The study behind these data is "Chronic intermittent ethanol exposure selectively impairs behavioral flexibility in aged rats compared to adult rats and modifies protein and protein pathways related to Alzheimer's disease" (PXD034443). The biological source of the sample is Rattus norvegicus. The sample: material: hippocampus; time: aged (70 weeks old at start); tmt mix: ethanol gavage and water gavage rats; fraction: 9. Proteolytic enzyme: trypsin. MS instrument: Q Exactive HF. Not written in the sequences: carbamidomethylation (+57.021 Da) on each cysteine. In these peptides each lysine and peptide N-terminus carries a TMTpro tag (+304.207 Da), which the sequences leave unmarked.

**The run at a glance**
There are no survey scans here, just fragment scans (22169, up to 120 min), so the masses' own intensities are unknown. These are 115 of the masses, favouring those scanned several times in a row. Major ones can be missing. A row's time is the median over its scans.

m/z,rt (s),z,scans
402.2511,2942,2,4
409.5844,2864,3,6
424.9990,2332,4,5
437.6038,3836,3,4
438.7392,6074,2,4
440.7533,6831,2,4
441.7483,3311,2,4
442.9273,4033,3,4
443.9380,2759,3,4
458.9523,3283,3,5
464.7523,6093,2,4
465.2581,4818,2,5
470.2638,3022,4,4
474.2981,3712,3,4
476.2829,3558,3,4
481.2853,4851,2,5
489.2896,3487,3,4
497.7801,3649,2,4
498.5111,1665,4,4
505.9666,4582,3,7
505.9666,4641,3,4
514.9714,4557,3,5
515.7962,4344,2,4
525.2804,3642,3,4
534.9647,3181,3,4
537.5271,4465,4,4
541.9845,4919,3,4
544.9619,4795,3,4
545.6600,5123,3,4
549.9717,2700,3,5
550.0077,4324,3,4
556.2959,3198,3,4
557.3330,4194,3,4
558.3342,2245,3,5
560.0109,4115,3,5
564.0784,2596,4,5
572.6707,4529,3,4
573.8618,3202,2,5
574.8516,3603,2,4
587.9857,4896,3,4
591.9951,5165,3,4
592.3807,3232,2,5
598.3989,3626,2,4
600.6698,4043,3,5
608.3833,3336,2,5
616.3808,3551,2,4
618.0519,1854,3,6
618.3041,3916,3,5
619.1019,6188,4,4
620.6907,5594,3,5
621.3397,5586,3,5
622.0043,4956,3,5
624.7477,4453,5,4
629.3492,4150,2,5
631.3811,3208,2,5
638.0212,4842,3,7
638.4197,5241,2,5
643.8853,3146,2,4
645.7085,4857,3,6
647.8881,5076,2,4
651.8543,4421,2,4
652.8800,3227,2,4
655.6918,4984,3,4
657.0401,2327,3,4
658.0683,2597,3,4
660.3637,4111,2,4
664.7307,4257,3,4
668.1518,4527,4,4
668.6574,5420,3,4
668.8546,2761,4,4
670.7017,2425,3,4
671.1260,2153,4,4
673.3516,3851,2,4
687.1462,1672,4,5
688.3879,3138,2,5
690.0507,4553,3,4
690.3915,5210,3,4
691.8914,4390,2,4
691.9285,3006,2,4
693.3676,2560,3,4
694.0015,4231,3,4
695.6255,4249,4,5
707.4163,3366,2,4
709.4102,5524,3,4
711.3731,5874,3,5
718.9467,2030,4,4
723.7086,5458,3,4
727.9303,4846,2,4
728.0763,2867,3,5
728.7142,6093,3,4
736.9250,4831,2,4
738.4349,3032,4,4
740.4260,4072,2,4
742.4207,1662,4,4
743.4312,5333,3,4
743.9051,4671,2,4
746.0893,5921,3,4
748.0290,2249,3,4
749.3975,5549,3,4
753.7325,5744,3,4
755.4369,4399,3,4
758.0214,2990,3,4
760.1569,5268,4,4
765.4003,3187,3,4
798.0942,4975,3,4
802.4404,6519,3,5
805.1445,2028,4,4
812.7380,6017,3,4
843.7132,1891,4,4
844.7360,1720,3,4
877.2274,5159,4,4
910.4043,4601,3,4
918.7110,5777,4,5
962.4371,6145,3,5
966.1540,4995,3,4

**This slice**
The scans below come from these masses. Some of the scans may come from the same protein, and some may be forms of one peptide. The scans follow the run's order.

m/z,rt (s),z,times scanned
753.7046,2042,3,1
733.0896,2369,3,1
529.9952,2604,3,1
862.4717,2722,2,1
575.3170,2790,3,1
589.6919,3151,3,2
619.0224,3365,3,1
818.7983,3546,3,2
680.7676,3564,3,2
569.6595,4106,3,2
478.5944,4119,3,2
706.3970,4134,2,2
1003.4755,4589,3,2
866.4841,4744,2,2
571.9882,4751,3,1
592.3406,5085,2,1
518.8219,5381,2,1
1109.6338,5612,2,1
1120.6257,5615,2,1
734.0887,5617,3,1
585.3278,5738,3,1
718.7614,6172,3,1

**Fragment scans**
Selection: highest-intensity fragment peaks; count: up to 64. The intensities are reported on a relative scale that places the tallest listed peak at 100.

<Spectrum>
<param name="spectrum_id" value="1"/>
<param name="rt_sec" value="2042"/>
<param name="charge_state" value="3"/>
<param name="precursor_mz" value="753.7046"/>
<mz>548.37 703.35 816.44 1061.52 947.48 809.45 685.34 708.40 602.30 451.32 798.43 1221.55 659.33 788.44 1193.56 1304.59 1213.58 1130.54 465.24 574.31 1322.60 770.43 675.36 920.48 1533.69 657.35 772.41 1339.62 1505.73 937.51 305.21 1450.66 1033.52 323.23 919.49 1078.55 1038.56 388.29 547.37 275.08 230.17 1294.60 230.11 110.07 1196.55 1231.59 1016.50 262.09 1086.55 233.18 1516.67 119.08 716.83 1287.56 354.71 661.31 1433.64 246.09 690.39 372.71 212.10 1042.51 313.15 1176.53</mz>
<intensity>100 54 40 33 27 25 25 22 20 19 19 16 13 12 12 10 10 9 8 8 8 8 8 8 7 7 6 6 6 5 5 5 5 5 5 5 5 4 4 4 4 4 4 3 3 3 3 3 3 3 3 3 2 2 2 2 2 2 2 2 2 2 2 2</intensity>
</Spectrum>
Peak annotations: 548.37 -> y2+, 703.35 -> b3+, 816.44 -> b4+, 1061.52 -> b6+, 947.48 -> b5+, 809.45 -> y4+, 685.34 -> b3-H2O+, 708.40 -> y3+, 602.30 -> b2+, 451.32 -> y1+, 798.43 -> b4-H2O+, 1221.55 -> b7+, 788.44 -> a4+, 1193.56 -> a7+, 1304.59 -> b8-H2O+, 465.24 -> b1+, 574.31 -> a2+, 1322.60 -> b8+, 675.36 -> a3+, 920.48 -> y5-NH3+, 1533.69 -> b10-H2O+, 937.51 -> y5+, 305.21 -> cleaved tag, 1450.66 -> b9+, 1033.52 -> a6+, 1038.56 -> y6+, 275.08 -> internal NC, 1294.60 -> a8+, 230.11 -> internal TQ, 110.07 -> imm(H), 262.09 -> internal CT, 716.83 -> b9-H2O++, 354.71 -> y3++, 1433.64 -> b9-NH3+, 246.09 -> internal MN, 690.39 -> y3-H2O+, 212.10 -> internal TQ-H2O
Peptide: CHTIMNCTQTCPK
P(correct): 99%
Other possibilities: none found

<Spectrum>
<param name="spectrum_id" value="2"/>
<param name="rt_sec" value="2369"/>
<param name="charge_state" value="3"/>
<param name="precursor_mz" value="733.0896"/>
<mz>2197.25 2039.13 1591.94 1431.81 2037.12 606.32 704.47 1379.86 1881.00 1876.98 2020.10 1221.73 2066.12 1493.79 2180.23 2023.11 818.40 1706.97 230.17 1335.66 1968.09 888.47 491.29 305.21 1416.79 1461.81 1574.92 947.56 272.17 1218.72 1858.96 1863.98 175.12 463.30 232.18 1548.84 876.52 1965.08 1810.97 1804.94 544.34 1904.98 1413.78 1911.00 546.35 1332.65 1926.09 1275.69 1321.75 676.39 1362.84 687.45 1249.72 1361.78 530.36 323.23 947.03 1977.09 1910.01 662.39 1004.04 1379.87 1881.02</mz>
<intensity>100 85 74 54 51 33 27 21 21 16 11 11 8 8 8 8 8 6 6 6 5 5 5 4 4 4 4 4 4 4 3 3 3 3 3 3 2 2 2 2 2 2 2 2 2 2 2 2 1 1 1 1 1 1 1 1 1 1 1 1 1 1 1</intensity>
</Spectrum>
Peak annotations: 2197.25 -> prec+, 1591.94 -> y9+, 606.32 -> b2+, 704.47 -> y3+, 1379.86 -> y7+, 1493.79 -> b8+, 818.40 -> b4+, 1706.97 -> y10+, 888.47 -> internal PDKAGD, 491.29 -> b1+, 305.21 -> cleaved tag, 1574.92 -> y9-NH3+, 947.56 -> y6+, 272.17 -> y2+, 175.12 -> y1+, 463.30 -> a1+, 876.52 -> y5+, 1926.09 -> b9+, 1321.75 -> b6+, 676.39 -> internal DKAG, 1362.84 -> y7-NH3+, 687.45 -> y3-NH3+
Peptide: WDPDKAGDKPR
P(correct): 99%
Other possibilities: none found

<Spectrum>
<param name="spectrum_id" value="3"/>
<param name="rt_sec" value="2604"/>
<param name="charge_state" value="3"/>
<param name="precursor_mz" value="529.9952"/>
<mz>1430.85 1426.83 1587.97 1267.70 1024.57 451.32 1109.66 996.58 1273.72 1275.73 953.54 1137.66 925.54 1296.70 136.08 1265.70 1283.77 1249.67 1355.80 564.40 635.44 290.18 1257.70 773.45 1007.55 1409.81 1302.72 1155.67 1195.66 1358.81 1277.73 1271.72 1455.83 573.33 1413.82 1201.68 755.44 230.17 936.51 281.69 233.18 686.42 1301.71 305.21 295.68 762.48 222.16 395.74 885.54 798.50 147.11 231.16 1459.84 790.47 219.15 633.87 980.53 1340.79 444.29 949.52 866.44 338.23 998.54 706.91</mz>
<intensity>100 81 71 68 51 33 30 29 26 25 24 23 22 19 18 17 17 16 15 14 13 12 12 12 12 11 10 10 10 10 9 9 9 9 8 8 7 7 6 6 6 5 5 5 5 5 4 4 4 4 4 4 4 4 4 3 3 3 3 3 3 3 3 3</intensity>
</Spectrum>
Peak annotations: 1587.97 -> prec+, 1024.57 -> b6+, 451.32 -> y1+, 1109.66 -> a7+, 996.58 -> a6+, 953.54 -> b5+, 1137.66 -> b7+, 925.54 -> a5+, 136.08 -> imm(Y), 564.40 -> y2+, 635.44 -> y3+, 773.45 -> b4-NH3+, 1007.55 -> b6-NH3+, 573.33 -> b2-NH3+, 936.51 -> b5-NH3+, 686.42 -> b3-NH3+, 305.21 -> cleaved tag, 295.68 -> b2++, 762.48 -> a4+, 395.74 -> b4++, 885.54 -> y5+, 798.50 -> y4+, 231.16 -> b1++, 790.47 -> b4+
Peptide: REISYAIK
P(correct): 99%
Other possibilities: none found

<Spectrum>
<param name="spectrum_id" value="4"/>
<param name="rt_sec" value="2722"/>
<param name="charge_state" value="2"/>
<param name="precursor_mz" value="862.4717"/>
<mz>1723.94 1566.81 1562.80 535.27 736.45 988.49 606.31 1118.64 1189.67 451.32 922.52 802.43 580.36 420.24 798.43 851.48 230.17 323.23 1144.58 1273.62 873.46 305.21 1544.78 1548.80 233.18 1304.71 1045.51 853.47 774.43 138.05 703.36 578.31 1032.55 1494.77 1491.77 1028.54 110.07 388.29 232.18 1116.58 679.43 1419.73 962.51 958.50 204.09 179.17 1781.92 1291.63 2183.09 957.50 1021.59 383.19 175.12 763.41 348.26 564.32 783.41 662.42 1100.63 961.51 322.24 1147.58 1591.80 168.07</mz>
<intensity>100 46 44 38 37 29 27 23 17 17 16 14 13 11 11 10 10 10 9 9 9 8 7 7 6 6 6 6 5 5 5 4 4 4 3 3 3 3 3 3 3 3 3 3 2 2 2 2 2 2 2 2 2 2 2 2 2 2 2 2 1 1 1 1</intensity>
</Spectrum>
Peak annotations: 1723.94 -> prec+, 535.27 -> b2+, 736.45 -> y4+, 988.49 -> b7+, 606.31 -> b3+, 1118.64 -> y8+, 1189.67 -> y9+, 451.32 -> y1+, 922.52 -> y6+, 802.43 -> b5+, 580.36 -> y2+, 420.24 -> b1+, 851.48 -> y5+, 1144.58 -> b9+, 1273.62 -> b10+, 873.46 -> b6+, 305.21 -> cleaved tag, 1304.71 -> y10+, 1045.51 -> b8+, 853.47 -> prec-H2O++, 774.43 -> a5+, 703.36 -> b4+, 578.31 -> a3+, 1116.58 -> a9+, 679.43 -> y3+, 1021.59 -> y7+, 383.19 -> internal DAPV, 1100.63 -> y8-H2O+
Peptide: DDAPVADGVEK
P(correct): 99%
Other possibilities: none found

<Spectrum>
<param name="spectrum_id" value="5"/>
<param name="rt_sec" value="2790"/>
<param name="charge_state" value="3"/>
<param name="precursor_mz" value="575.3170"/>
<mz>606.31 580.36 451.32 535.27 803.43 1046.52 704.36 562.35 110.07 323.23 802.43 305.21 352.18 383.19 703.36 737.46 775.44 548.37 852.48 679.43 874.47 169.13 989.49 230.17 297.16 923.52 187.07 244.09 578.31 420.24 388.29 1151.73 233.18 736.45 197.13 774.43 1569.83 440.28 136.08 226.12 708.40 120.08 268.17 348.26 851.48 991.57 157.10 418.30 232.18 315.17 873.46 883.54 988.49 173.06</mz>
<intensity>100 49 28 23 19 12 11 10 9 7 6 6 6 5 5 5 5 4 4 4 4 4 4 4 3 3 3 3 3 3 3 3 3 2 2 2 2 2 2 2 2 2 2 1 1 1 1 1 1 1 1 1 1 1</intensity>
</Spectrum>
Same neutral mass as scan 4, in a different charge state. Recurring here: scan 4's b5+, b6+, b7+, y1+, y2+, y3+, y4+ and y5+.
Peak annotations: 606.31 -> b3+, 580.36 -> y2+, 451.32 -> y1+, 535.27 -> b2+, 562.35 -> y2-H2O+, 802.43 -> b5+, 305.21 -> cleaved tag, 383.19 -> internal DAPV, 703.36 -> b4+, 679.43 -> y3+, 169.13 -> internal PV-CO, 187.07 -> internal DA, 244.09 -> internal ADG, 578.31 -> a3+, 420.24 -> b1+, 736.45 -> y4+, 197.13 -> internal PV, 774.43 -> a5+, 268.17 -> internal APV, 851.48 -> y5+, 157.10 -> internal GV, 873.46 -> b6+, 988.49 -> b7+, 173.06 -> internal DG
Peptide: DDAPVADGVEK
P(correct): 99%
Other possibilities: none found

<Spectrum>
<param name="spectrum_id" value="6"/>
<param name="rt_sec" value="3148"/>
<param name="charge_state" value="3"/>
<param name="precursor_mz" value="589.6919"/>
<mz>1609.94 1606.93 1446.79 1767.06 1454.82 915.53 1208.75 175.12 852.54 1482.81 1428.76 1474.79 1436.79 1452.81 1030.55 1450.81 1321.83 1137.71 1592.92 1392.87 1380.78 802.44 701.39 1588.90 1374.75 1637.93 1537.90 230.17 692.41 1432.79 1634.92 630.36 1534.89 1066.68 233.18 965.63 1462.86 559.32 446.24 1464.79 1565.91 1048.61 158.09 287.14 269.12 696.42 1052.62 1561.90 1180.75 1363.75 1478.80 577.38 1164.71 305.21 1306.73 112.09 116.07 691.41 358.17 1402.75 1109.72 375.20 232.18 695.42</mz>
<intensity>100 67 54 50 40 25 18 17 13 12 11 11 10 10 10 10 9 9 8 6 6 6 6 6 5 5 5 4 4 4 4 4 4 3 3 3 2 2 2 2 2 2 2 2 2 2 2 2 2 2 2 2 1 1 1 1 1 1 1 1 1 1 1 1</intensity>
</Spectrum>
Peak annotations: 1767.06 -> prec+, 915.53 -> y9+, 1208.75 -> b6+, 175.12 -> y1+, 852.54 -> b2+, 1030.55 -> y10+, 1321.83 -> b7+, 1137.71 -> b5+, 1392.87 -> b8+, 802.44 -> y8+, 701.39 -> y7+, 630.36 -> y6+, 1066.68 -> b4+, 965.63 -> b3+, 559.32 -> y5+, 446.24 -> y4+, 158.09 -> y1-NH3+, 287.14 -> y2-NH3+, 1180.75 -> a6+, 305.21 -> cleaved tag, 112.09 -> imm(R-NH3), 358.17 -> y3-NH3+, 1109.72 -> a5+, 375.20 -> y3+
Peptide: KDITAALAAER
P(correct): 99%
Other possibilities: none found

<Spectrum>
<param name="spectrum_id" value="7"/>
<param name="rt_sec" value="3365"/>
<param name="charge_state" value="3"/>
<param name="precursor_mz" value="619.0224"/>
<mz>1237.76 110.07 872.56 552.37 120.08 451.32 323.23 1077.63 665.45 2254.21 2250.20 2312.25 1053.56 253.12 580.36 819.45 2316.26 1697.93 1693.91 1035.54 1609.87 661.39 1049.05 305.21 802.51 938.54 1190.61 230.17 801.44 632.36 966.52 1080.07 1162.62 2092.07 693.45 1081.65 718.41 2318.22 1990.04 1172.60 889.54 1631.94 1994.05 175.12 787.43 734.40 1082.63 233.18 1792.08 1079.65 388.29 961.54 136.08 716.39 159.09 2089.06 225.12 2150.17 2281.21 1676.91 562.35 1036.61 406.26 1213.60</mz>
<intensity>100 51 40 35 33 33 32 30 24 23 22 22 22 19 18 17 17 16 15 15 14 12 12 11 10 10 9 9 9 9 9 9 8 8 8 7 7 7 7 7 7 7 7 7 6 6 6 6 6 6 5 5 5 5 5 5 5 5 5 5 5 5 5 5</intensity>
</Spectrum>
Peak annotations: 110.07 -> imm(H), 552.37 -> y2+, 120.08 -> imm(F), 451.32 -> y1+, 665.45 -> y3+, 1053.56 -> b8+, 819.45 -> b6+, 1035.54 -> b8-H2O+, 661.39 -> b4+, 305.21 -> cleaved tag, 802.51 -> y4+, 1190.61 -> b9+, 801.44 -> b6-H2O+, 966.52 -> b7+, 1162.62 -> a9+, 718.41 -> b5+, 1172.60 -> b9-H2O+, 889.54 -> y5+, 1036.61 -> y6+
Peptide: GIADGTFSHLTK
P(correct): 99%
Other possibilities: none found

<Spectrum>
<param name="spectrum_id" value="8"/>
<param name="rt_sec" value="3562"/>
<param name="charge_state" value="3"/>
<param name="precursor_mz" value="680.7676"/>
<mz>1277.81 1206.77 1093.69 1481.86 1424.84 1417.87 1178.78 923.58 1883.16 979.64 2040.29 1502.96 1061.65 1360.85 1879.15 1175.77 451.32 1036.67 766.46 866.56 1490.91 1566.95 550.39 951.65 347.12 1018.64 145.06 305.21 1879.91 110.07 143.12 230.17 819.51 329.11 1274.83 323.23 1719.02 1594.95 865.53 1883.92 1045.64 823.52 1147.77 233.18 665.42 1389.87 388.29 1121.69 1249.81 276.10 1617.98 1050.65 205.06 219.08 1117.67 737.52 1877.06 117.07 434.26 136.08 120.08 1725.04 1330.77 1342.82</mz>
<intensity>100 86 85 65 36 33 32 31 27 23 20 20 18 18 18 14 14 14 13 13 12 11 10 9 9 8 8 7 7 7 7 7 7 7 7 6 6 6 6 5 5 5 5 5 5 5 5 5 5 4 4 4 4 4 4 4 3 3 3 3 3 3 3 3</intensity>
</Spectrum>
Peak annotations: 979.64 -> b3+, 2040.29 -> prec+, 1061.65 -> y7+, 1175.77 -> b5+, 451.32 -> y1+, 766.46 -> y4+, 866.56 -> b2+, 1490.91 -> b8+, 550.39 -> y2+, 951.65 -> a3+, 305.21 -> cleaved tag, 1274.83 -> b6+, 865.53 -> y5+, 1147.77 -> a5+, 665.42 -> y3+, 434.26 -> b1+
Peptide: EKIPVVTDVK
P(correct): 99%
Other possibilities: none found

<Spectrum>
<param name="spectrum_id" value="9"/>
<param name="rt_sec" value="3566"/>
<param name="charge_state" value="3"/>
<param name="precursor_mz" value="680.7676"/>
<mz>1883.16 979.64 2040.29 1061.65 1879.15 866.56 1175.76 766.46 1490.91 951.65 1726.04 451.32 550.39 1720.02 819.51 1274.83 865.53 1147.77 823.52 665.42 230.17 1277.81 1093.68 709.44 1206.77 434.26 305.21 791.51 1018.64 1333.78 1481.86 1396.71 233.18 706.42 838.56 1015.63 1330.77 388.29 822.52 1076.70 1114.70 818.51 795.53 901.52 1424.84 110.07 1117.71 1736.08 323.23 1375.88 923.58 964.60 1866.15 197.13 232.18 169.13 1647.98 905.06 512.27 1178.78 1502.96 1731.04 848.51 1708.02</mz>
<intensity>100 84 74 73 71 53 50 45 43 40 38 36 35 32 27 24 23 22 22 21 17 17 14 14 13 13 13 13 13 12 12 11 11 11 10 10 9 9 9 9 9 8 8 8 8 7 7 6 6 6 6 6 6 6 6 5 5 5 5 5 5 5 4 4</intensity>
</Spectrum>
The same precursor as scan 8 and at about the same time. The peaks in common include scan 8's b6+, b8+, y1+, y2+, y3+, y4+, y5+ and y7+.
Peak annotations: 979.64 -> b3+, 2040.29 -> prec+, 1061.65 -> y7+, 866.56 -> b2+, 1175.76 -> b5+, 766.46 -> y4+, 1490.91 -> b8+, 951.65 -> a3+, 451.32 -> y1+, 550.39 -> y2+, 1274.83 -> b6+, 865.53 -> y5+, 1147.77 -> a5+, 665.42 -> y3+, 434.26 -> b1+, 305.21 -> cleaved tag, 838.56 -> a2+, 1076.70 -> b4+, 1375.88 -> b7+, 964.60 -> y6+, 197.13 -> internal PV, 169.13 -> internal PV-CO, 512.27 -> internal PVVTD, 848.51 -> y5-NH3+
Peptide: EKIPVVTDVK
P(correct): 99%
Other possibilities: none found

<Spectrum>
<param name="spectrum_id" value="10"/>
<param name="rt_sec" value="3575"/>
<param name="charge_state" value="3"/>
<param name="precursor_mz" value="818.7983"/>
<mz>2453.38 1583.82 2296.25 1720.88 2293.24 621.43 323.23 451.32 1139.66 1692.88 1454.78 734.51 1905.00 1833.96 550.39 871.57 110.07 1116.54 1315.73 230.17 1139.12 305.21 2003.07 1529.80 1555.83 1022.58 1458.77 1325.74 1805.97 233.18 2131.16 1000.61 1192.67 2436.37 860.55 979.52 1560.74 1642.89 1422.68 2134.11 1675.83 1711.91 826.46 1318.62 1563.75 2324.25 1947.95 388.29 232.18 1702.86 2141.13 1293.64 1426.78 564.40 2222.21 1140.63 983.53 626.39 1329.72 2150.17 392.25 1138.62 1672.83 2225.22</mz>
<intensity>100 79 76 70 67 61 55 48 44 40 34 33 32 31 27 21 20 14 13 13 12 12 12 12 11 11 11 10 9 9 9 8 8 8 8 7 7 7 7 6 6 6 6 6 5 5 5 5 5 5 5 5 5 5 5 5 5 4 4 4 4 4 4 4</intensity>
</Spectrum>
Peak annotations: nothing assigned
Peptide: not identified

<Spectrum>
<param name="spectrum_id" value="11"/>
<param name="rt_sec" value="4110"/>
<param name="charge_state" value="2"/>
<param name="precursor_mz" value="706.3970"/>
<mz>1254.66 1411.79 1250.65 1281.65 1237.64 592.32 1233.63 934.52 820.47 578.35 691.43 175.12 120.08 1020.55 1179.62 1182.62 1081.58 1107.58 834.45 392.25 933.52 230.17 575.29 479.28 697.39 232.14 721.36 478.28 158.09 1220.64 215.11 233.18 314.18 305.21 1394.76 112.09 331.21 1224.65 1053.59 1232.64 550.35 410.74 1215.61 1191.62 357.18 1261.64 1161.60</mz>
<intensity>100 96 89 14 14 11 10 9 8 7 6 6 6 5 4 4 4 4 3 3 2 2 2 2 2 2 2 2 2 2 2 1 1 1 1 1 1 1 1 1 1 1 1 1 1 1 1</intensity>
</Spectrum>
Peak annotations: 1411.79 -> prec+, 592.32 -> y5+, 934.52 -> b6+, 820.47 -> b5+, 578.35 -> b3+, 691.43 -> b4+, 175.12 -> y1+, 120.08 -> imm(F), 1020.55 -> y9+, 1081.58 -> b7+, 834.45 -> y7+, 392.25 -> b1+, 933.52 -> y8+, 575.29 -> y5-NH3+, 479.28 -> b2+, 697.39 -> prec-H2O++, 232.14 -> y2+, 721.36 -> y6+, 478.28 -> y4+, 158.09 -> y1-NH3+, 215.11 -> y2-NH3+, 314.18 -> y3-NH3+, 305.21 -> cleaved tag, 112.09 -> imm(R-NH3), 331.21 -> y3+, 1053.59 -> a7+, 550.35 -> a3+, 357.18 -> internal LEN
Peptide: SSVLENFVGR
P(correct): 99%
Other possibilities: none found

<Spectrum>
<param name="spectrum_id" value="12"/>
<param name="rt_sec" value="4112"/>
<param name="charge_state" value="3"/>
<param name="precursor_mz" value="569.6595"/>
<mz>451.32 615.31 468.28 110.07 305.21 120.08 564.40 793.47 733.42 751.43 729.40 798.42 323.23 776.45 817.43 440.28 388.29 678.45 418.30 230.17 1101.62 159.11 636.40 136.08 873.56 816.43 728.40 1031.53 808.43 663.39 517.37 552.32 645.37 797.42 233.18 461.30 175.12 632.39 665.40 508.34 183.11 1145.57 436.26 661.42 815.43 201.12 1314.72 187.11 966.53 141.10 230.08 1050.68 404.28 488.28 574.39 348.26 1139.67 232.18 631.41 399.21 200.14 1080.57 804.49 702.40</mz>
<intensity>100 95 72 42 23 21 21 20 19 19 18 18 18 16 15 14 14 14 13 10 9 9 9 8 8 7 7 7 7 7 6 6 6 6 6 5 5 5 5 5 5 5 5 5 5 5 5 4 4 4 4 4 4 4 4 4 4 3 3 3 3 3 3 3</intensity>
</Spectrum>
Peak annotations: 451.32 -> y1+, 615.31 -> b2+, 468.28 -> b1+, 305.21 -> cleaved tag, 564.40 -> y2+, 793.47 -> y4+, 751.43 -> b4-CH4SO+, 776.45 -> y4-NH3+, 440.28 -> a1+, 678.45 -> y3+, 159.11 -> internal SV-CO, 136.08 -> imm(Y), 728.40 -> b3+, 797.42 -> b4-H2O+, 183.11 -> internal LS-H2O, 661.42 -> y3-NH3+, 815.43 -> b4+, 201.12 -> internal LS, 187.11 -> internal SV, 230.08 -> internal DN
Peptide: YM(+15.99)LSVDNLK
P(correct): 99%
Other possibilities: none found

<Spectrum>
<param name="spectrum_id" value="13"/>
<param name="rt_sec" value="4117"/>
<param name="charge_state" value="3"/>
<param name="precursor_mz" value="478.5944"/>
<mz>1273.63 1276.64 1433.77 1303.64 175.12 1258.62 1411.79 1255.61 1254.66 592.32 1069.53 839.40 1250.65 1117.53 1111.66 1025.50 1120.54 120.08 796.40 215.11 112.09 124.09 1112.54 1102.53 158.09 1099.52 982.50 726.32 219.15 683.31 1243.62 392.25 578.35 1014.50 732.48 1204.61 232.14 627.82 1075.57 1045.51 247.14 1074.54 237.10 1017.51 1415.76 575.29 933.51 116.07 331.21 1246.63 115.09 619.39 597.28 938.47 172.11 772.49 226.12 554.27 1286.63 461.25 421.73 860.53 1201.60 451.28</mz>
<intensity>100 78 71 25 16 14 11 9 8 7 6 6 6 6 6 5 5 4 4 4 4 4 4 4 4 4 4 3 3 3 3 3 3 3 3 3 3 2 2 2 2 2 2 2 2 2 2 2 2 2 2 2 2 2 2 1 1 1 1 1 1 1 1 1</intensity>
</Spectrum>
Peak annotations: 1433.77 -> prec+, 175.12 -> y1+, 592.32 -> y5+, 839.40 -> y7-NH3+, 1025.50 -> y9-NH3+, 120.08 -> imm(F), 215.11 -> y2-NH3+, 112.09 -> imm(R-NH3), 158.09 -> y1-NH3+, 726.32 -> y6-NH3+, 392.25 -> b1+, 578.35 -> b3+, 232.14 -> y2+, 575.29 -> y5-NH3+, 331.21 -> y3+, 461.25 -> y4-NH3+, 451.28 -> a2+
Peptide: SSVLENFVGR with a sodium ion in place of a proton (+21.982 Da); the site is not settled
P(correct): 40%
Other possibilities: none found

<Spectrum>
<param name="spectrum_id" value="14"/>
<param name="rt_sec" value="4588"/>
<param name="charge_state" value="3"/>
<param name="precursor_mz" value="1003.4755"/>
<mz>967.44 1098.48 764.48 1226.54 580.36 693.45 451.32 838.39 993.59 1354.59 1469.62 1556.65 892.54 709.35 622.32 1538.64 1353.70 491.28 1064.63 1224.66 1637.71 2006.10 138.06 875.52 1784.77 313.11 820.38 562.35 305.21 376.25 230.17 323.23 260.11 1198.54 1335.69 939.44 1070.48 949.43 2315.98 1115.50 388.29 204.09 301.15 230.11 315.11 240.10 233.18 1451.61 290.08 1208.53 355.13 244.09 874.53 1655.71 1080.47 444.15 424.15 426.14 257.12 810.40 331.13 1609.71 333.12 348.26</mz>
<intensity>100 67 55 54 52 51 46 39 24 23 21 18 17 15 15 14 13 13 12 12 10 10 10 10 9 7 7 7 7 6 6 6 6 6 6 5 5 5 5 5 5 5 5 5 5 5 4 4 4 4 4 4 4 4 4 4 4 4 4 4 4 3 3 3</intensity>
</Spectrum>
Peak annotations: 967.44 -> b6+, 1098.48 -> b7+, 764.48 -> y4+, 1226.54 -> b8+, 580.36 -> y2+, 693.45 -> y3+, 451.32 -> y1+, 838.39 -> b5+, 993.59 -> y6+, 1354.59 -> b9+, 1469.62 -> b10+, 1556.65 -> b11+, 892.54 -> y5+, 709.35 -> b4+, 622.32 -> b3+, 1538.64 -> b11-H2O+, 1353.70 -> y9+, 491.28 -> b2+, 1064.63 -> y7+, 1224.66 -> y8+, 1637.71 -> b12-H2O+, 875.52 -> y5-NH3+, 1784.77 -> b13+, 313.11 -> internal QDS-H2O, 820.38 -> b5-H2O+, 562.35 -> y2-H2O+, 305.21 -> cleaved tag, 376.25 -> b1+, 260.11 -> internal MQ, 1198.54 -> a8+, 1335.69 -> y9-H2O+, 939.44 -> a6+, 1070.48 -> a7+, 949.43 -> b6-H2O+, 2315.98 -> b18+, 301.15 -> internal ATQ, 230.11 -> internal TQ, 315.11 -> internal CAT-H2O, 1451.61 -> b10-H2O+, 290.08 -> internal EC, 1208.53 -> b8-H2O+, 244.09 -> internal QD, 874.53 -> y5-H2O+, 1080.47 -> b7-H2O+, 257.12 -> internal QQ, 810.40 -> a5+, 331.13 -> internal QDS, 333.12 -> internal CAT, 348.26 -> a1+
Peptide: ADMSEEMQQDSVECATQALEK
P(correct): 99%
Other possibilities: none found

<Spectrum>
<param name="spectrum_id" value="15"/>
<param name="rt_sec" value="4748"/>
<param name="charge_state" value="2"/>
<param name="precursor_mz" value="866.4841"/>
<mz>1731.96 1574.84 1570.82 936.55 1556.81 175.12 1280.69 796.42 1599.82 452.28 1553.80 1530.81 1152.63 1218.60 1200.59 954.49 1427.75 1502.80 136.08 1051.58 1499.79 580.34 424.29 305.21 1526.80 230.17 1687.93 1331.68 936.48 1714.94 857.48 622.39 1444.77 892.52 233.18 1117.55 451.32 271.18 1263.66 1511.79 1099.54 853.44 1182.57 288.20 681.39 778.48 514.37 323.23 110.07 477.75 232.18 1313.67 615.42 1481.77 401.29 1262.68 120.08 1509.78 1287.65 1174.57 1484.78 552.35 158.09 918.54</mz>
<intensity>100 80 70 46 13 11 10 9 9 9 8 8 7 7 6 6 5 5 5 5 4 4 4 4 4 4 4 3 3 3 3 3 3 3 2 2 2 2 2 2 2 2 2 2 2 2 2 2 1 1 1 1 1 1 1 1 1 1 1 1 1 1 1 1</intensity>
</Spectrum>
Peak annotations: 1731.96 -> prec+, 936.55 -> y8+, 175.12 -> y1+, 1280.69 -> y11+, 796.42 -> b4+, 452.28 -> b1+, 1152.63 -> y10+, 1218.60 -> b8+, 1200.59 -> b8-H2O+, 954.49 -> b6+, 136.08 -> imm(Y), 1051.58 -> y9+, 580.34 -> b2+, 424.29 -> a1+, 305.21 -> cleaved tag, 1331.68 -> b9+, 936.48 -> b6-H2O+, 857.48 -> prec-H2O++, 1444.77 -> b10+, 1117.55 -> b7+, 271.18 -> y2-NH3+, 1263.66 -> y11-NH3+, 1099.54 -> b7-H2O+, 853.44 -> b5+, 288.20 -> y2+, 681.39 -> b3+, 778.48 -> y6+, 514.37 -> y4+, 1313.67 -> b9-H2O+, 615.42 -> y5+, 401.29 -> y3+, 1262.68 -> y11-H2O+, 120.08 -> imm(F), 552.35 -> a2+, 158.09 -> y1-NH3+, 918.54 -> y8-H2O+
Peptide: FQTDGTYTLIIR
P(correct): 99%
Other possibilities: none found

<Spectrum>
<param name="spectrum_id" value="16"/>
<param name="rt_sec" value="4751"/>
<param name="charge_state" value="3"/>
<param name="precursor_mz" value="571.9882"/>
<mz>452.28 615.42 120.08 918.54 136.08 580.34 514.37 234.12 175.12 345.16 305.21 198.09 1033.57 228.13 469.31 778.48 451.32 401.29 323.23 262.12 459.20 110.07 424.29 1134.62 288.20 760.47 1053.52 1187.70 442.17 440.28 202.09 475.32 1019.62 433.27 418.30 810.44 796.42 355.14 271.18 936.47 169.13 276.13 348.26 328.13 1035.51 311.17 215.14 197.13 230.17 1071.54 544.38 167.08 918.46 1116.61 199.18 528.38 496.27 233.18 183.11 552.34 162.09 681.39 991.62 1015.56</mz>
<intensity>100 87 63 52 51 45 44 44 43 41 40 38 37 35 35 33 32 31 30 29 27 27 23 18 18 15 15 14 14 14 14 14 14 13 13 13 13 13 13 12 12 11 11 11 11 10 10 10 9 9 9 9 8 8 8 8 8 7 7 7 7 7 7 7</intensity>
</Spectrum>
Relative to scan 15, this peptide measures about 18.01 Da lighter. Shared peaks include scan 15's b3+, b4+, y1+, y2+, y3+, y4+, y5+ and y6+. Shifted by that mass: that scan's b6+ to 936.47, y8+ to 918.54, y9+ to 1033.57, y10+ to 1134.62.
Peak annotations: 452.28 -> b1+, 615.42 -> y5+, 120.08 -> imm(F), 918.54 -> y8+, 136.08 -> imm(Y), 580.34 -> b2+, 514.37 -> y4+, 175.12 -> y1+, 305.21 -> cleaved tag, 1033.57 -> y9+, 778.48 -> y6+, 401.29 -> y3+, 424.29 -> a1+, 1134.62 -> y10+, 288.20 -> y2+, 760.47 -> y6-H2O+, 796.42 -> b4+, 271.18 -> y2-NH3+, 936.47 -> b6+, 215.14 -> internal TL, 197.13 -> internal TL-H2O, 918.46 -> b6-H2O+, 1116.61 -> y10-H2O+, 552.34 -> a2+, 681.39 -> b3+, 1015.56 -> y9-H2O+
Peptide: FQTDGT(-18.01)YTLIIR
P(correct): 90%
Other possibilities: none found

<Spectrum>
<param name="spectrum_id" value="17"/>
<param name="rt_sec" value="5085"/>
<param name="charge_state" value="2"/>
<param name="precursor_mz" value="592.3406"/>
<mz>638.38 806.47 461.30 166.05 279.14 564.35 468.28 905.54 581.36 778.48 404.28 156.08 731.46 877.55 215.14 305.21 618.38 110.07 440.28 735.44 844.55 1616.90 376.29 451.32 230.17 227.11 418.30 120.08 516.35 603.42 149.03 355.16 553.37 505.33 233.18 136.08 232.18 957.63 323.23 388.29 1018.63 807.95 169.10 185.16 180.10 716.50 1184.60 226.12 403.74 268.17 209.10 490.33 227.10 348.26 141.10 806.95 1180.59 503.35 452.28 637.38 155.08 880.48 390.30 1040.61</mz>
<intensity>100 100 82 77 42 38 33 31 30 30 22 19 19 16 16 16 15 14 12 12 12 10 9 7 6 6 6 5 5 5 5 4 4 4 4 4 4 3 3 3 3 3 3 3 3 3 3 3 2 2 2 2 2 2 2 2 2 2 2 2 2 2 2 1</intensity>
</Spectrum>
Peak annotations: 638.38 -> b3+, 806.47 -> b5+, 166.05 -> y1+, 279.14 -> y2+, 468.28 -> b1+, 905.54 -> b6+, 581.36 -> b2+, 778.48 -> a5+, 877.55 -> a6+, 215.14 -> y2-CH4SO+, 305.21 -> cleaved tag, 440.28 -> a1+, 735.44 -> b4+, 553.37 -> a2+, 136.08 -> imm(Y), 1018.63 -> b7+, 169.10 -> internal PA, 226.12 -> internal GPA, 268.17 -> internal LGP, 141.10 -> internal PA-CO, 155.08 -> internal GP
Peptide: YLGPAVLM(+15.99)
P(correct): 99%
Other possibilities: none found

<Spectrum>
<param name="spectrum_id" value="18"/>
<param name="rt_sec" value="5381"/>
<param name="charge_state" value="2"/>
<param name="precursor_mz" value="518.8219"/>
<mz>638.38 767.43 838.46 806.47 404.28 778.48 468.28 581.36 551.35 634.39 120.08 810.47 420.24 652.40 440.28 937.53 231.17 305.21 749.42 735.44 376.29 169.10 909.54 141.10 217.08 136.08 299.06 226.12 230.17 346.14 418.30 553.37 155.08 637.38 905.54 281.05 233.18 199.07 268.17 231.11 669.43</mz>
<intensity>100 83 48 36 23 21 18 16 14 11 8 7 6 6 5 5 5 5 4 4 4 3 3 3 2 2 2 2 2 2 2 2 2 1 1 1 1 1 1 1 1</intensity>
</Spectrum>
Against scan 17, the neutral mass is about 147.04 Da lighter. Recurring here: that scan's b1+, b2+, b3+, b4+, b5+ and b6+.
Peak annotations: 638.38 -> b3+, 806.47 -> b5+, 778.48 -> a5+, 468.28 -> b1+, 581.36 -> b2+, 440.28 -> a1+, 231.17 -> y2+, 305.21 -> cleaved tag, 735.44 -> b4+, 169.10 -> internal PA, 141.10 -> internal PA-CO, 136.08 -> imm(Y), 226.12 -> internal GPA, 553.37 -> a2+, 155.08 -> internal GP, 905.54 -> b6+, 268.17 -> internal LGP
Peptide: YLGPAVL
P(correct): 98%
Other possibilities: none found

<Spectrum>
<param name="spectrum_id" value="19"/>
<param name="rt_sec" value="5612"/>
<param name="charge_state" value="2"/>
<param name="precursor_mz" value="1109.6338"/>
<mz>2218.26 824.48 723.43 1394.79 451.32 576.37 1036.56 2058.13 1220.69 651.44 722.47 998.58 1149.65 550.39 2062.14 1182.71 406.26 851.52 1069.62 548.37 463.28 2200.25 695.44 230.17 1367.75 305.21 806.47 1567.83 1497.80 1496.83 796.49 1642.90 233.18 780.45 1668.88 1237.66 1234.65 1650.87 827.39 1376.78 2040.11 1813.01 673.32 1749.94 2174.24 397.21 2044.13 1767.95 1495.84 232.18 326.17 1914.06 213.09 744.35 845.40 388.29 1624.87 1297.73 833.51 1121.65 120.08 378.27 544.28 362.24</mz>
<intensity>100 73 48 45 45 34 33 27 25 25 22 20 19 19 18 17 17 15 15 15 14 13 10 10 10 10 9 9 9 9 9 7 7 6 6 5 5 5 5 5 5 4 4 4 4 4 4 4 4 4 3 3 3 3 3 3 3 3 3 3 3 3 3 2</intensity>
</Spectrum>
Peak annotations: 2218.26 -> prec+, 824.48 -> b5+, 723.43 -> b4+, 1394.79 -> y10+, 451.32 -> y1+, 576.37 -> b3+, 1036.56 -> b7+, 1220.69 -> b9+, 651.44 -> y3+, 722.47 -> y4+, 998.58 -> y6+, 1149.65 -> b8+, 550.39 -> y2+, 1182.71 -> y8+, 406.26 -> b1+, 851.52 -> y5+, 1069.62 -> y7+, 548.37 -> a3+, 463.28 -> b2+, 695.44 -> a4+, 1367.75 -> b10+, 305.21 -> cleaved tag, 806.47 -> b5-H2O+, 1567.83 -> b12+, 796.49 -> a5+, 1642.90 -> y12+, 1668.88 -> b13+, 1650.87 -> b13-H2O+, 1376.78 -> y10-H2O+, 1813.01 -> y14+, 673.32 -> internal PDLAFE, 1749.94 -> b14-H2O+, 397.21 -> internal PDLA, 1767.95 -> b14+, 1495.84 -> y11+, 326.17 -> internal PDL, 213.09 -> internal PD, 1297.73 -> y9+, 833.51 -> y5-H2O+, 1121.65 -> a8+, 120.08 -> imm(F), 378.27 -> a1+, 544.28 -> internal PDLAF
Peptide: TGLFTPDLAFEATVK
P(correct): 99%
Other possibilities: none found

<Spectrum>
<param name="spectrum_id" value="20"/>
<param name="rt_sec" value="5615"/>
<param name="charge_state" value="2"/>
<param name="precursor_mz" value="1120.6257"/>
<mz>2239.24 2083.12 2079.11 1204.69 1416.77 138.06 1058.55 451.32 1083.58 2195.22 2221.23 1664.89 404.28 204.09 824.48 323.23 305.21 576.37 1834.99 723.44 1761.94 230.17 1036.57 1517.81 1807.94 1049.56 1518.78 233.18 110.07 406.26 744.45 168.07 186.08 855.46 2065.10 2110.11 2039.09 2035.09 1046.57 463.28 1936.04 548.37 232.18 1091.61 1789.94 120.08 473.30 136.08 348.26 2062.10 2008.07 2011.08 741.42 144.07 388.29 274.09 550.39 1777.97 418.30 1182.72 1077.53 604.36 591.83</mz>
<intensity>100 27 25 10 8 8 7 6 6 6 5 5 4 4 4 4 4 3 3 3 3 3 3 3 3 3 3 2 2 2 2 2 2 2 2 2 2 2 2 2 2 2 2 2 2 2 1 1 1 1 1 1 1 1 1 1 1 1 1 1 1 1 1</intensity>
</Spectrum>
Compared with scan 19, this peptide measures about 21.98 Da heavier. Recurring here: that scan's b1+, b2+, b3+, b4+, b5+, b7+, y1+ and y2+. Moved by the same mass: scan 19's b14+ to 1789.94, y7+ to 1091.61, y8+ to 1204.69, y10+ to 1416.77, y11+ to 1517.81.
Peak annotations: 1204.69 -> y8+, 1416.77 -> y10+, 451.32 -> y1+, 1664.89 -> y12+, 824.48 -> b5+, 305.21 -> cleaved tag, 576.37 -> b3+, 1834.99 -> y14+, 723.44 -> b4+, 1761.94 -> a14+, 1036.57 -> b7+, 1517.81 -> y11+, 1518.78 -> b11+, 406.26 -> b1+, 463.28 -> b2+, 548.37 -> a3+, 1091.61 -> y7+, 1789.94 -> b14+, 120.08 -> imm(F), 550.39 -> y2+, 1777.97 -> y13+
Peptide: TGLFTPDLAFEATVK with a sodium ion in place of a proton (+21.982 Da); the site is not settled
P(correct): 90%
Other possibilities: none found

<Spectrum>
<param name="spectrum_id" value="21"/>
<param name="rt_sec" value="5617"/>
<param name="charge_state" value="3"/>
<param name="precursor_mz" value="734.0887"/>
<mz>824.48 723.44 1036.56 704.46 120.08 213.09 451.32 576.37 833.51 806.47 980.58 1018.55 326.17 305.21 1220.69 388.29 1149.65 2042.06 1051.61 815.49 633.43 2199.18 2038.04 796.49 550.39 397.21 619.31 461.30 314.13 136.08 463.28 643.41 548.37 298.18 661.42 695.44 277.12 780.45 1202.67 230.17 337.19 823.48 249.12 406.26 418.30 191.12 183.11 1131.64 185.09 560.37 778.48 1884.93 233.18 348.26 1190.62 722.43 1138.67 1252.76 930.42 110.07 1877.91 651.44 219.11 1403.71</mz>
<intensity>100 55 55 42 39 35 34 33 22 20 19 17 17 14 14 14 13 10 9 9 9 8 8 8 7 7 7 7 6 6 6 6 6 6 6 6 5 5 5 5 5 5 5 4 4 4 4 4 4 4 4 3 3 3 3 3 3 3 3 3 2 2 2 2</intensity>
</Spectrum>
Relative to scan 19, this peptide measures about 18.01 Da lighter. The peaks in common include scan 19's b3+, b4+, b5+, b7+, b8+, b9+, y1+ and y2+. Shifted by that mass: that scan's y3+ to 633.43, y4+ to 704.46, y5+ to 833.51, y6+ to 980.58, y7+ to 1051.61.
Peak annotations: 824.48 -> b5+, 723.44 -> b4+, 1036.56 -> b7+, 704.46 -> y4+, 120.08 -> imm(F), 213.09 -> internal PD, 451.32 -> y1+, 576.37 -> b3+, 833.51 -> y5+, 806.47 -> b5-H2O+, 980.58 -> y6+, 1018.55 -> b7-H2O+, 326.17 -> internal PDL, 305.21 -> cleaved tag, 1220.69 -> b9+, 1149.65 -> b8+, 1051.61 -> y7+, 815.49 -> y5-H2O+, 633.43 -> y3+, 796.49 -> a5+, 550.39 -> y2+, 397.21 -> internal PDLA, 314.13 -> internal TPD, 463.28 -> b2+, 548.37 -> a3+, 695.44 -> a4+, 277.12 -> internal FE, 1202.67 -> b9-H2O+, 249.12 -> internal FT, 406.26 -> b1+, 191.12 -> internal AF-CO, 183.11 -> internal T(-18.01)V, 1131.64 -> b8-H2O+, 185.09 -> internal PD-CO, 219.11 -> internal AF
Peptide: TGLFTPDLAFEAT(-18.01)VK
P(correct): 85%
Other possibilities: none found

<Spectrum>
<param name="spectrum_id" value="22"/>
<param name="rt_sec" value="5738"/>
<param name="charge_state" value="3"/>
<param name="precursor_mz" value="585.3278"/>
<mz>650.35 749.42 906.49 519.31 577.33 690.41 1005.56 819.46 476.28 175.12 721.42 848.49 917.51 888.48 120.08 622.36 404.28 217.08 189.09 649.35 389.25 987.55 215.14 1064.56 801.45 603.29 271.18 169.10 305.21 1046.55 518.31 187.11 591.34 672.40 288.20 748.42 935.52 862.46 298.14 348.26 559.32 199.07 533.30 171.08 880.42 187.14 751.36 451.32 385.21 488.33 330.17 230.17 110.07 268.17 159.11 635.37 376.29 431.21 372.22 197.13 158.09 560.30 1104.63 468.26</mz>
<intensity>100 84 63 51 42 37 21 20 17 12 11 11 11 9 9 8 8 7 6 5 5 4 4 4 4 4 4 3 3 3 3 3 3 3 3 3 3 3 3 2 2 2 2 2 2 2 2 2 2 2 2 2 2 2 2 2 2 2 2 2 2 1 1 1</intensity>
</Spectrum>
Peak annotations: 650.35 -> b3+, 749.42 -> b4+, 906.49 -> y8+, 519.31 -> b2+, 577.33 -> y5+, 690.41 -> y6+, 1005.56 -> y9+, 819.46 -> y7+, 476.28 -> y4+, 175.12 -> y1+, 721.42 -> a4+, 848.49 -> b5+, 917.51 -> b6-H2O+, 888.48 -> y8-H2O+, 622.36 -> a3+, 404.28 -> b1+, 217.08 -> internal SE, 189.09 -> internal TS, 389.25 -> y3+, 987.55 -> y9-H2O+, 215.14 -> internal LT, 1064.56 -> b7+, 801.45 -> y7-H2O+, 271.18 -> y2-NH3+, 169.10 -> internal VS-H2O, 305.21 -> cleaved tag, 1046.55 -> b7-H2O+, 187.11 -> internal VS, 672.40 -> y6-H2O+, 288.20 -> y2+, 935.52 -> b6+, 559.32 -> y5-H2O+, 199.07 -> internal SE-H2O, 171.08 -> internal TS-H2O, 187.14 -> internal LT-CO, 330.17 -> internal SEL, 159.11 -> internal VS-CO, 376.29 -> a1+, 431.21 -> internal SELT, 372.22 -> y3-NH3+, 197.13 -> internal LT-H2O, 158.09 -> y1-NH3+, 560.30 -> y5-NH3+, 1104.63 -> y10+
Peptide: VDMVVSELTSTIR
P(correct): 99%
Other possibilities: none found

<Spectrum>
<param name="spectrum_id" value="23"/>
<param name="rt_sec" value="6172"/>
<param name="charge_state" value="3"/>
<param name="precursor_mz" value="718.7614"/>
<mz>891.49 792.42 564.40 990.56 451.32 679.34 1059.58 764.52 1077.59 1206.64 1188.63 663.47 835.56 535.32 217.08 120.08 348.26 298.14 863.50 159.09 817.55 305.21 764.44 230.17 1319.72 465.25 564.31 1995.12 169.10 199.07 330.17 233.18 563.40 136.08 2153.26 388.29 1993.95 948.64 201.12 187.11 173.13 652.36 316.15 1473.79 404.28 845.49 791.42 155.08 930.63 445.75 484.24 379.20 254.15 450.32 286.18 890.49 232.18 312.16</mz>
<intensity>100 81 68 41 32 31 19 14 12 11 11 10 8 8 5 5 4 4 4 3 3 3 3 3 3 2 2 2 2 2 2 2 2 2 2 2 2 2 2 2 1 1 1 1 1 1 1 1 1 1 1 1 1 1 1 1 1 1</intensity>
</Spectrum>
Peak annotations: 891.49 -> b5+, 792.42 -> b4+, 564.40 -> y2+, 990.56 -> b6+, 451.32 -> y1+, 679.34 -> b3+, 1059.58 -> b7-H2O+, 764.52 -> y4+, 1077.59 -> b7+, 1206.64 -> b8+, 1188.63 -> b8-H2O+, 663.47 -> y3+, 835.56 -> y5+, 217.08 -> internal SE, 298.14 -> internal VSE-H2O, 863.50 -> a5+, 817.55 -> y5-H2O+, 305.21 -> cleaved tag, 1319.72 -> b9+, 465.25 -> b1+, 564.31 -> b2+, 169.10 -> internal VS-H2O, 199.07 -> internal SE-H2O, 330.17 -> internal SEL, 948.64 -> y6+, 201.12 -> internal TV, 187.11 -> internal VS, 173.13 -> internal TV-CO, 316.15 -> internal VSE, 1473.79 -> b11-H2O+, 930.63 -> y6-H2O+, 286.18 -> internal VVS, 312.16 -> internal SEL-H2O
Peptide: CVDLVVSELATVIK
P(correct): 99%
Other possibilities: none found

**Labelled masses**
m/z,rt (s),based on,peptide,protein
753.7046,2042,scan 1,CHTIMNCTQTCPK,Sdhb
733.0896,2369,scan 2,WDPDKAGDKPR,Sdhb
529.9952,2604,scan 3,REISYAIK,Dnm1 (or a close relative)
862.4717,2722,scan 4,DDAPVADGVEK,Gap43
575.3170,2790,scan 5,DDAPVADGVEK,Gap43
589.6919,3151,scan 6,KDITAALAAER,Dnm1
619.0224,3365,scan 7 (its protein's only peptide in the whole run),GIADGTFSHLTK,Flrt2 (rests on one peptide)
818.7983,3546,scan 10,unknown,-
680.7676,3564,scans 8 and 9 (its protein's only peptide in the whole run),EKIPVVTDVK,Slc1a4 (rests on one peptide)
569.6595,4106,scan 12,YM(+15.99)LSVDNLK,Dnm1
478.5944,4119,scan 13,SSVLENFVGR with a sodium ion in place of a proton (+21.982 Da) (unlocalised) (only a guess),"Dnm1 (or a close relative), if the peptide is right"
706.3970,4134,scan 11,SSVLENFVGR,Dnm1 (or a close relative)
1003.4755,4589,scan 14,ADMSEEMQQDSVECATQALEK,Dynll1
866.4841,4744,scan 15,FQTDGTYTLIIR,Psmd3
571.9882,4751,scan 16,FQTDGT(-18.01)YTLIIR,Psmd3
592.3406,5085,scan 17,YLGPAVLM(+15.99),Sdhb
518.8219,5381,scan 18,YLGPAVL,Sdhb
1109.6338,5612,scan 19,TGLFTPDLAFEATVK,Dnm1
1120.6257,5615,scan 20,"TGLFTPDLAFEATVK plus a sodium ion in place of a proton (+21.982 Da), site not determined",Dnm1
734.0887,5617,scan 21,TGLFTPDLAFEAT(-18.01)VK,Dnm1
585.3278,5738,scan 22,VDMVVSELTSTIR,Dnm1
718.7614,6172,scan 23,CVDLVVSELATVIK,a variant or close relative of Dnm1

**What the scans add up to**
- Scans 1, 2, 17 and 18: 4 peptides of Succinate dehydrogenase [ubiquinone] iron-sulfur subunit, mitochondrial (Sdhb, P21913). These scans cover residues 49-59, 208-215 and 245-257 of its 282 residues.
- Scans 3, 6, 11, 12, 19, 20, 21, 22 and 23: 7 peptides of Dynamin-1 (Dnm1, P21575) or of its close relatives. Scan 13 may belong here too.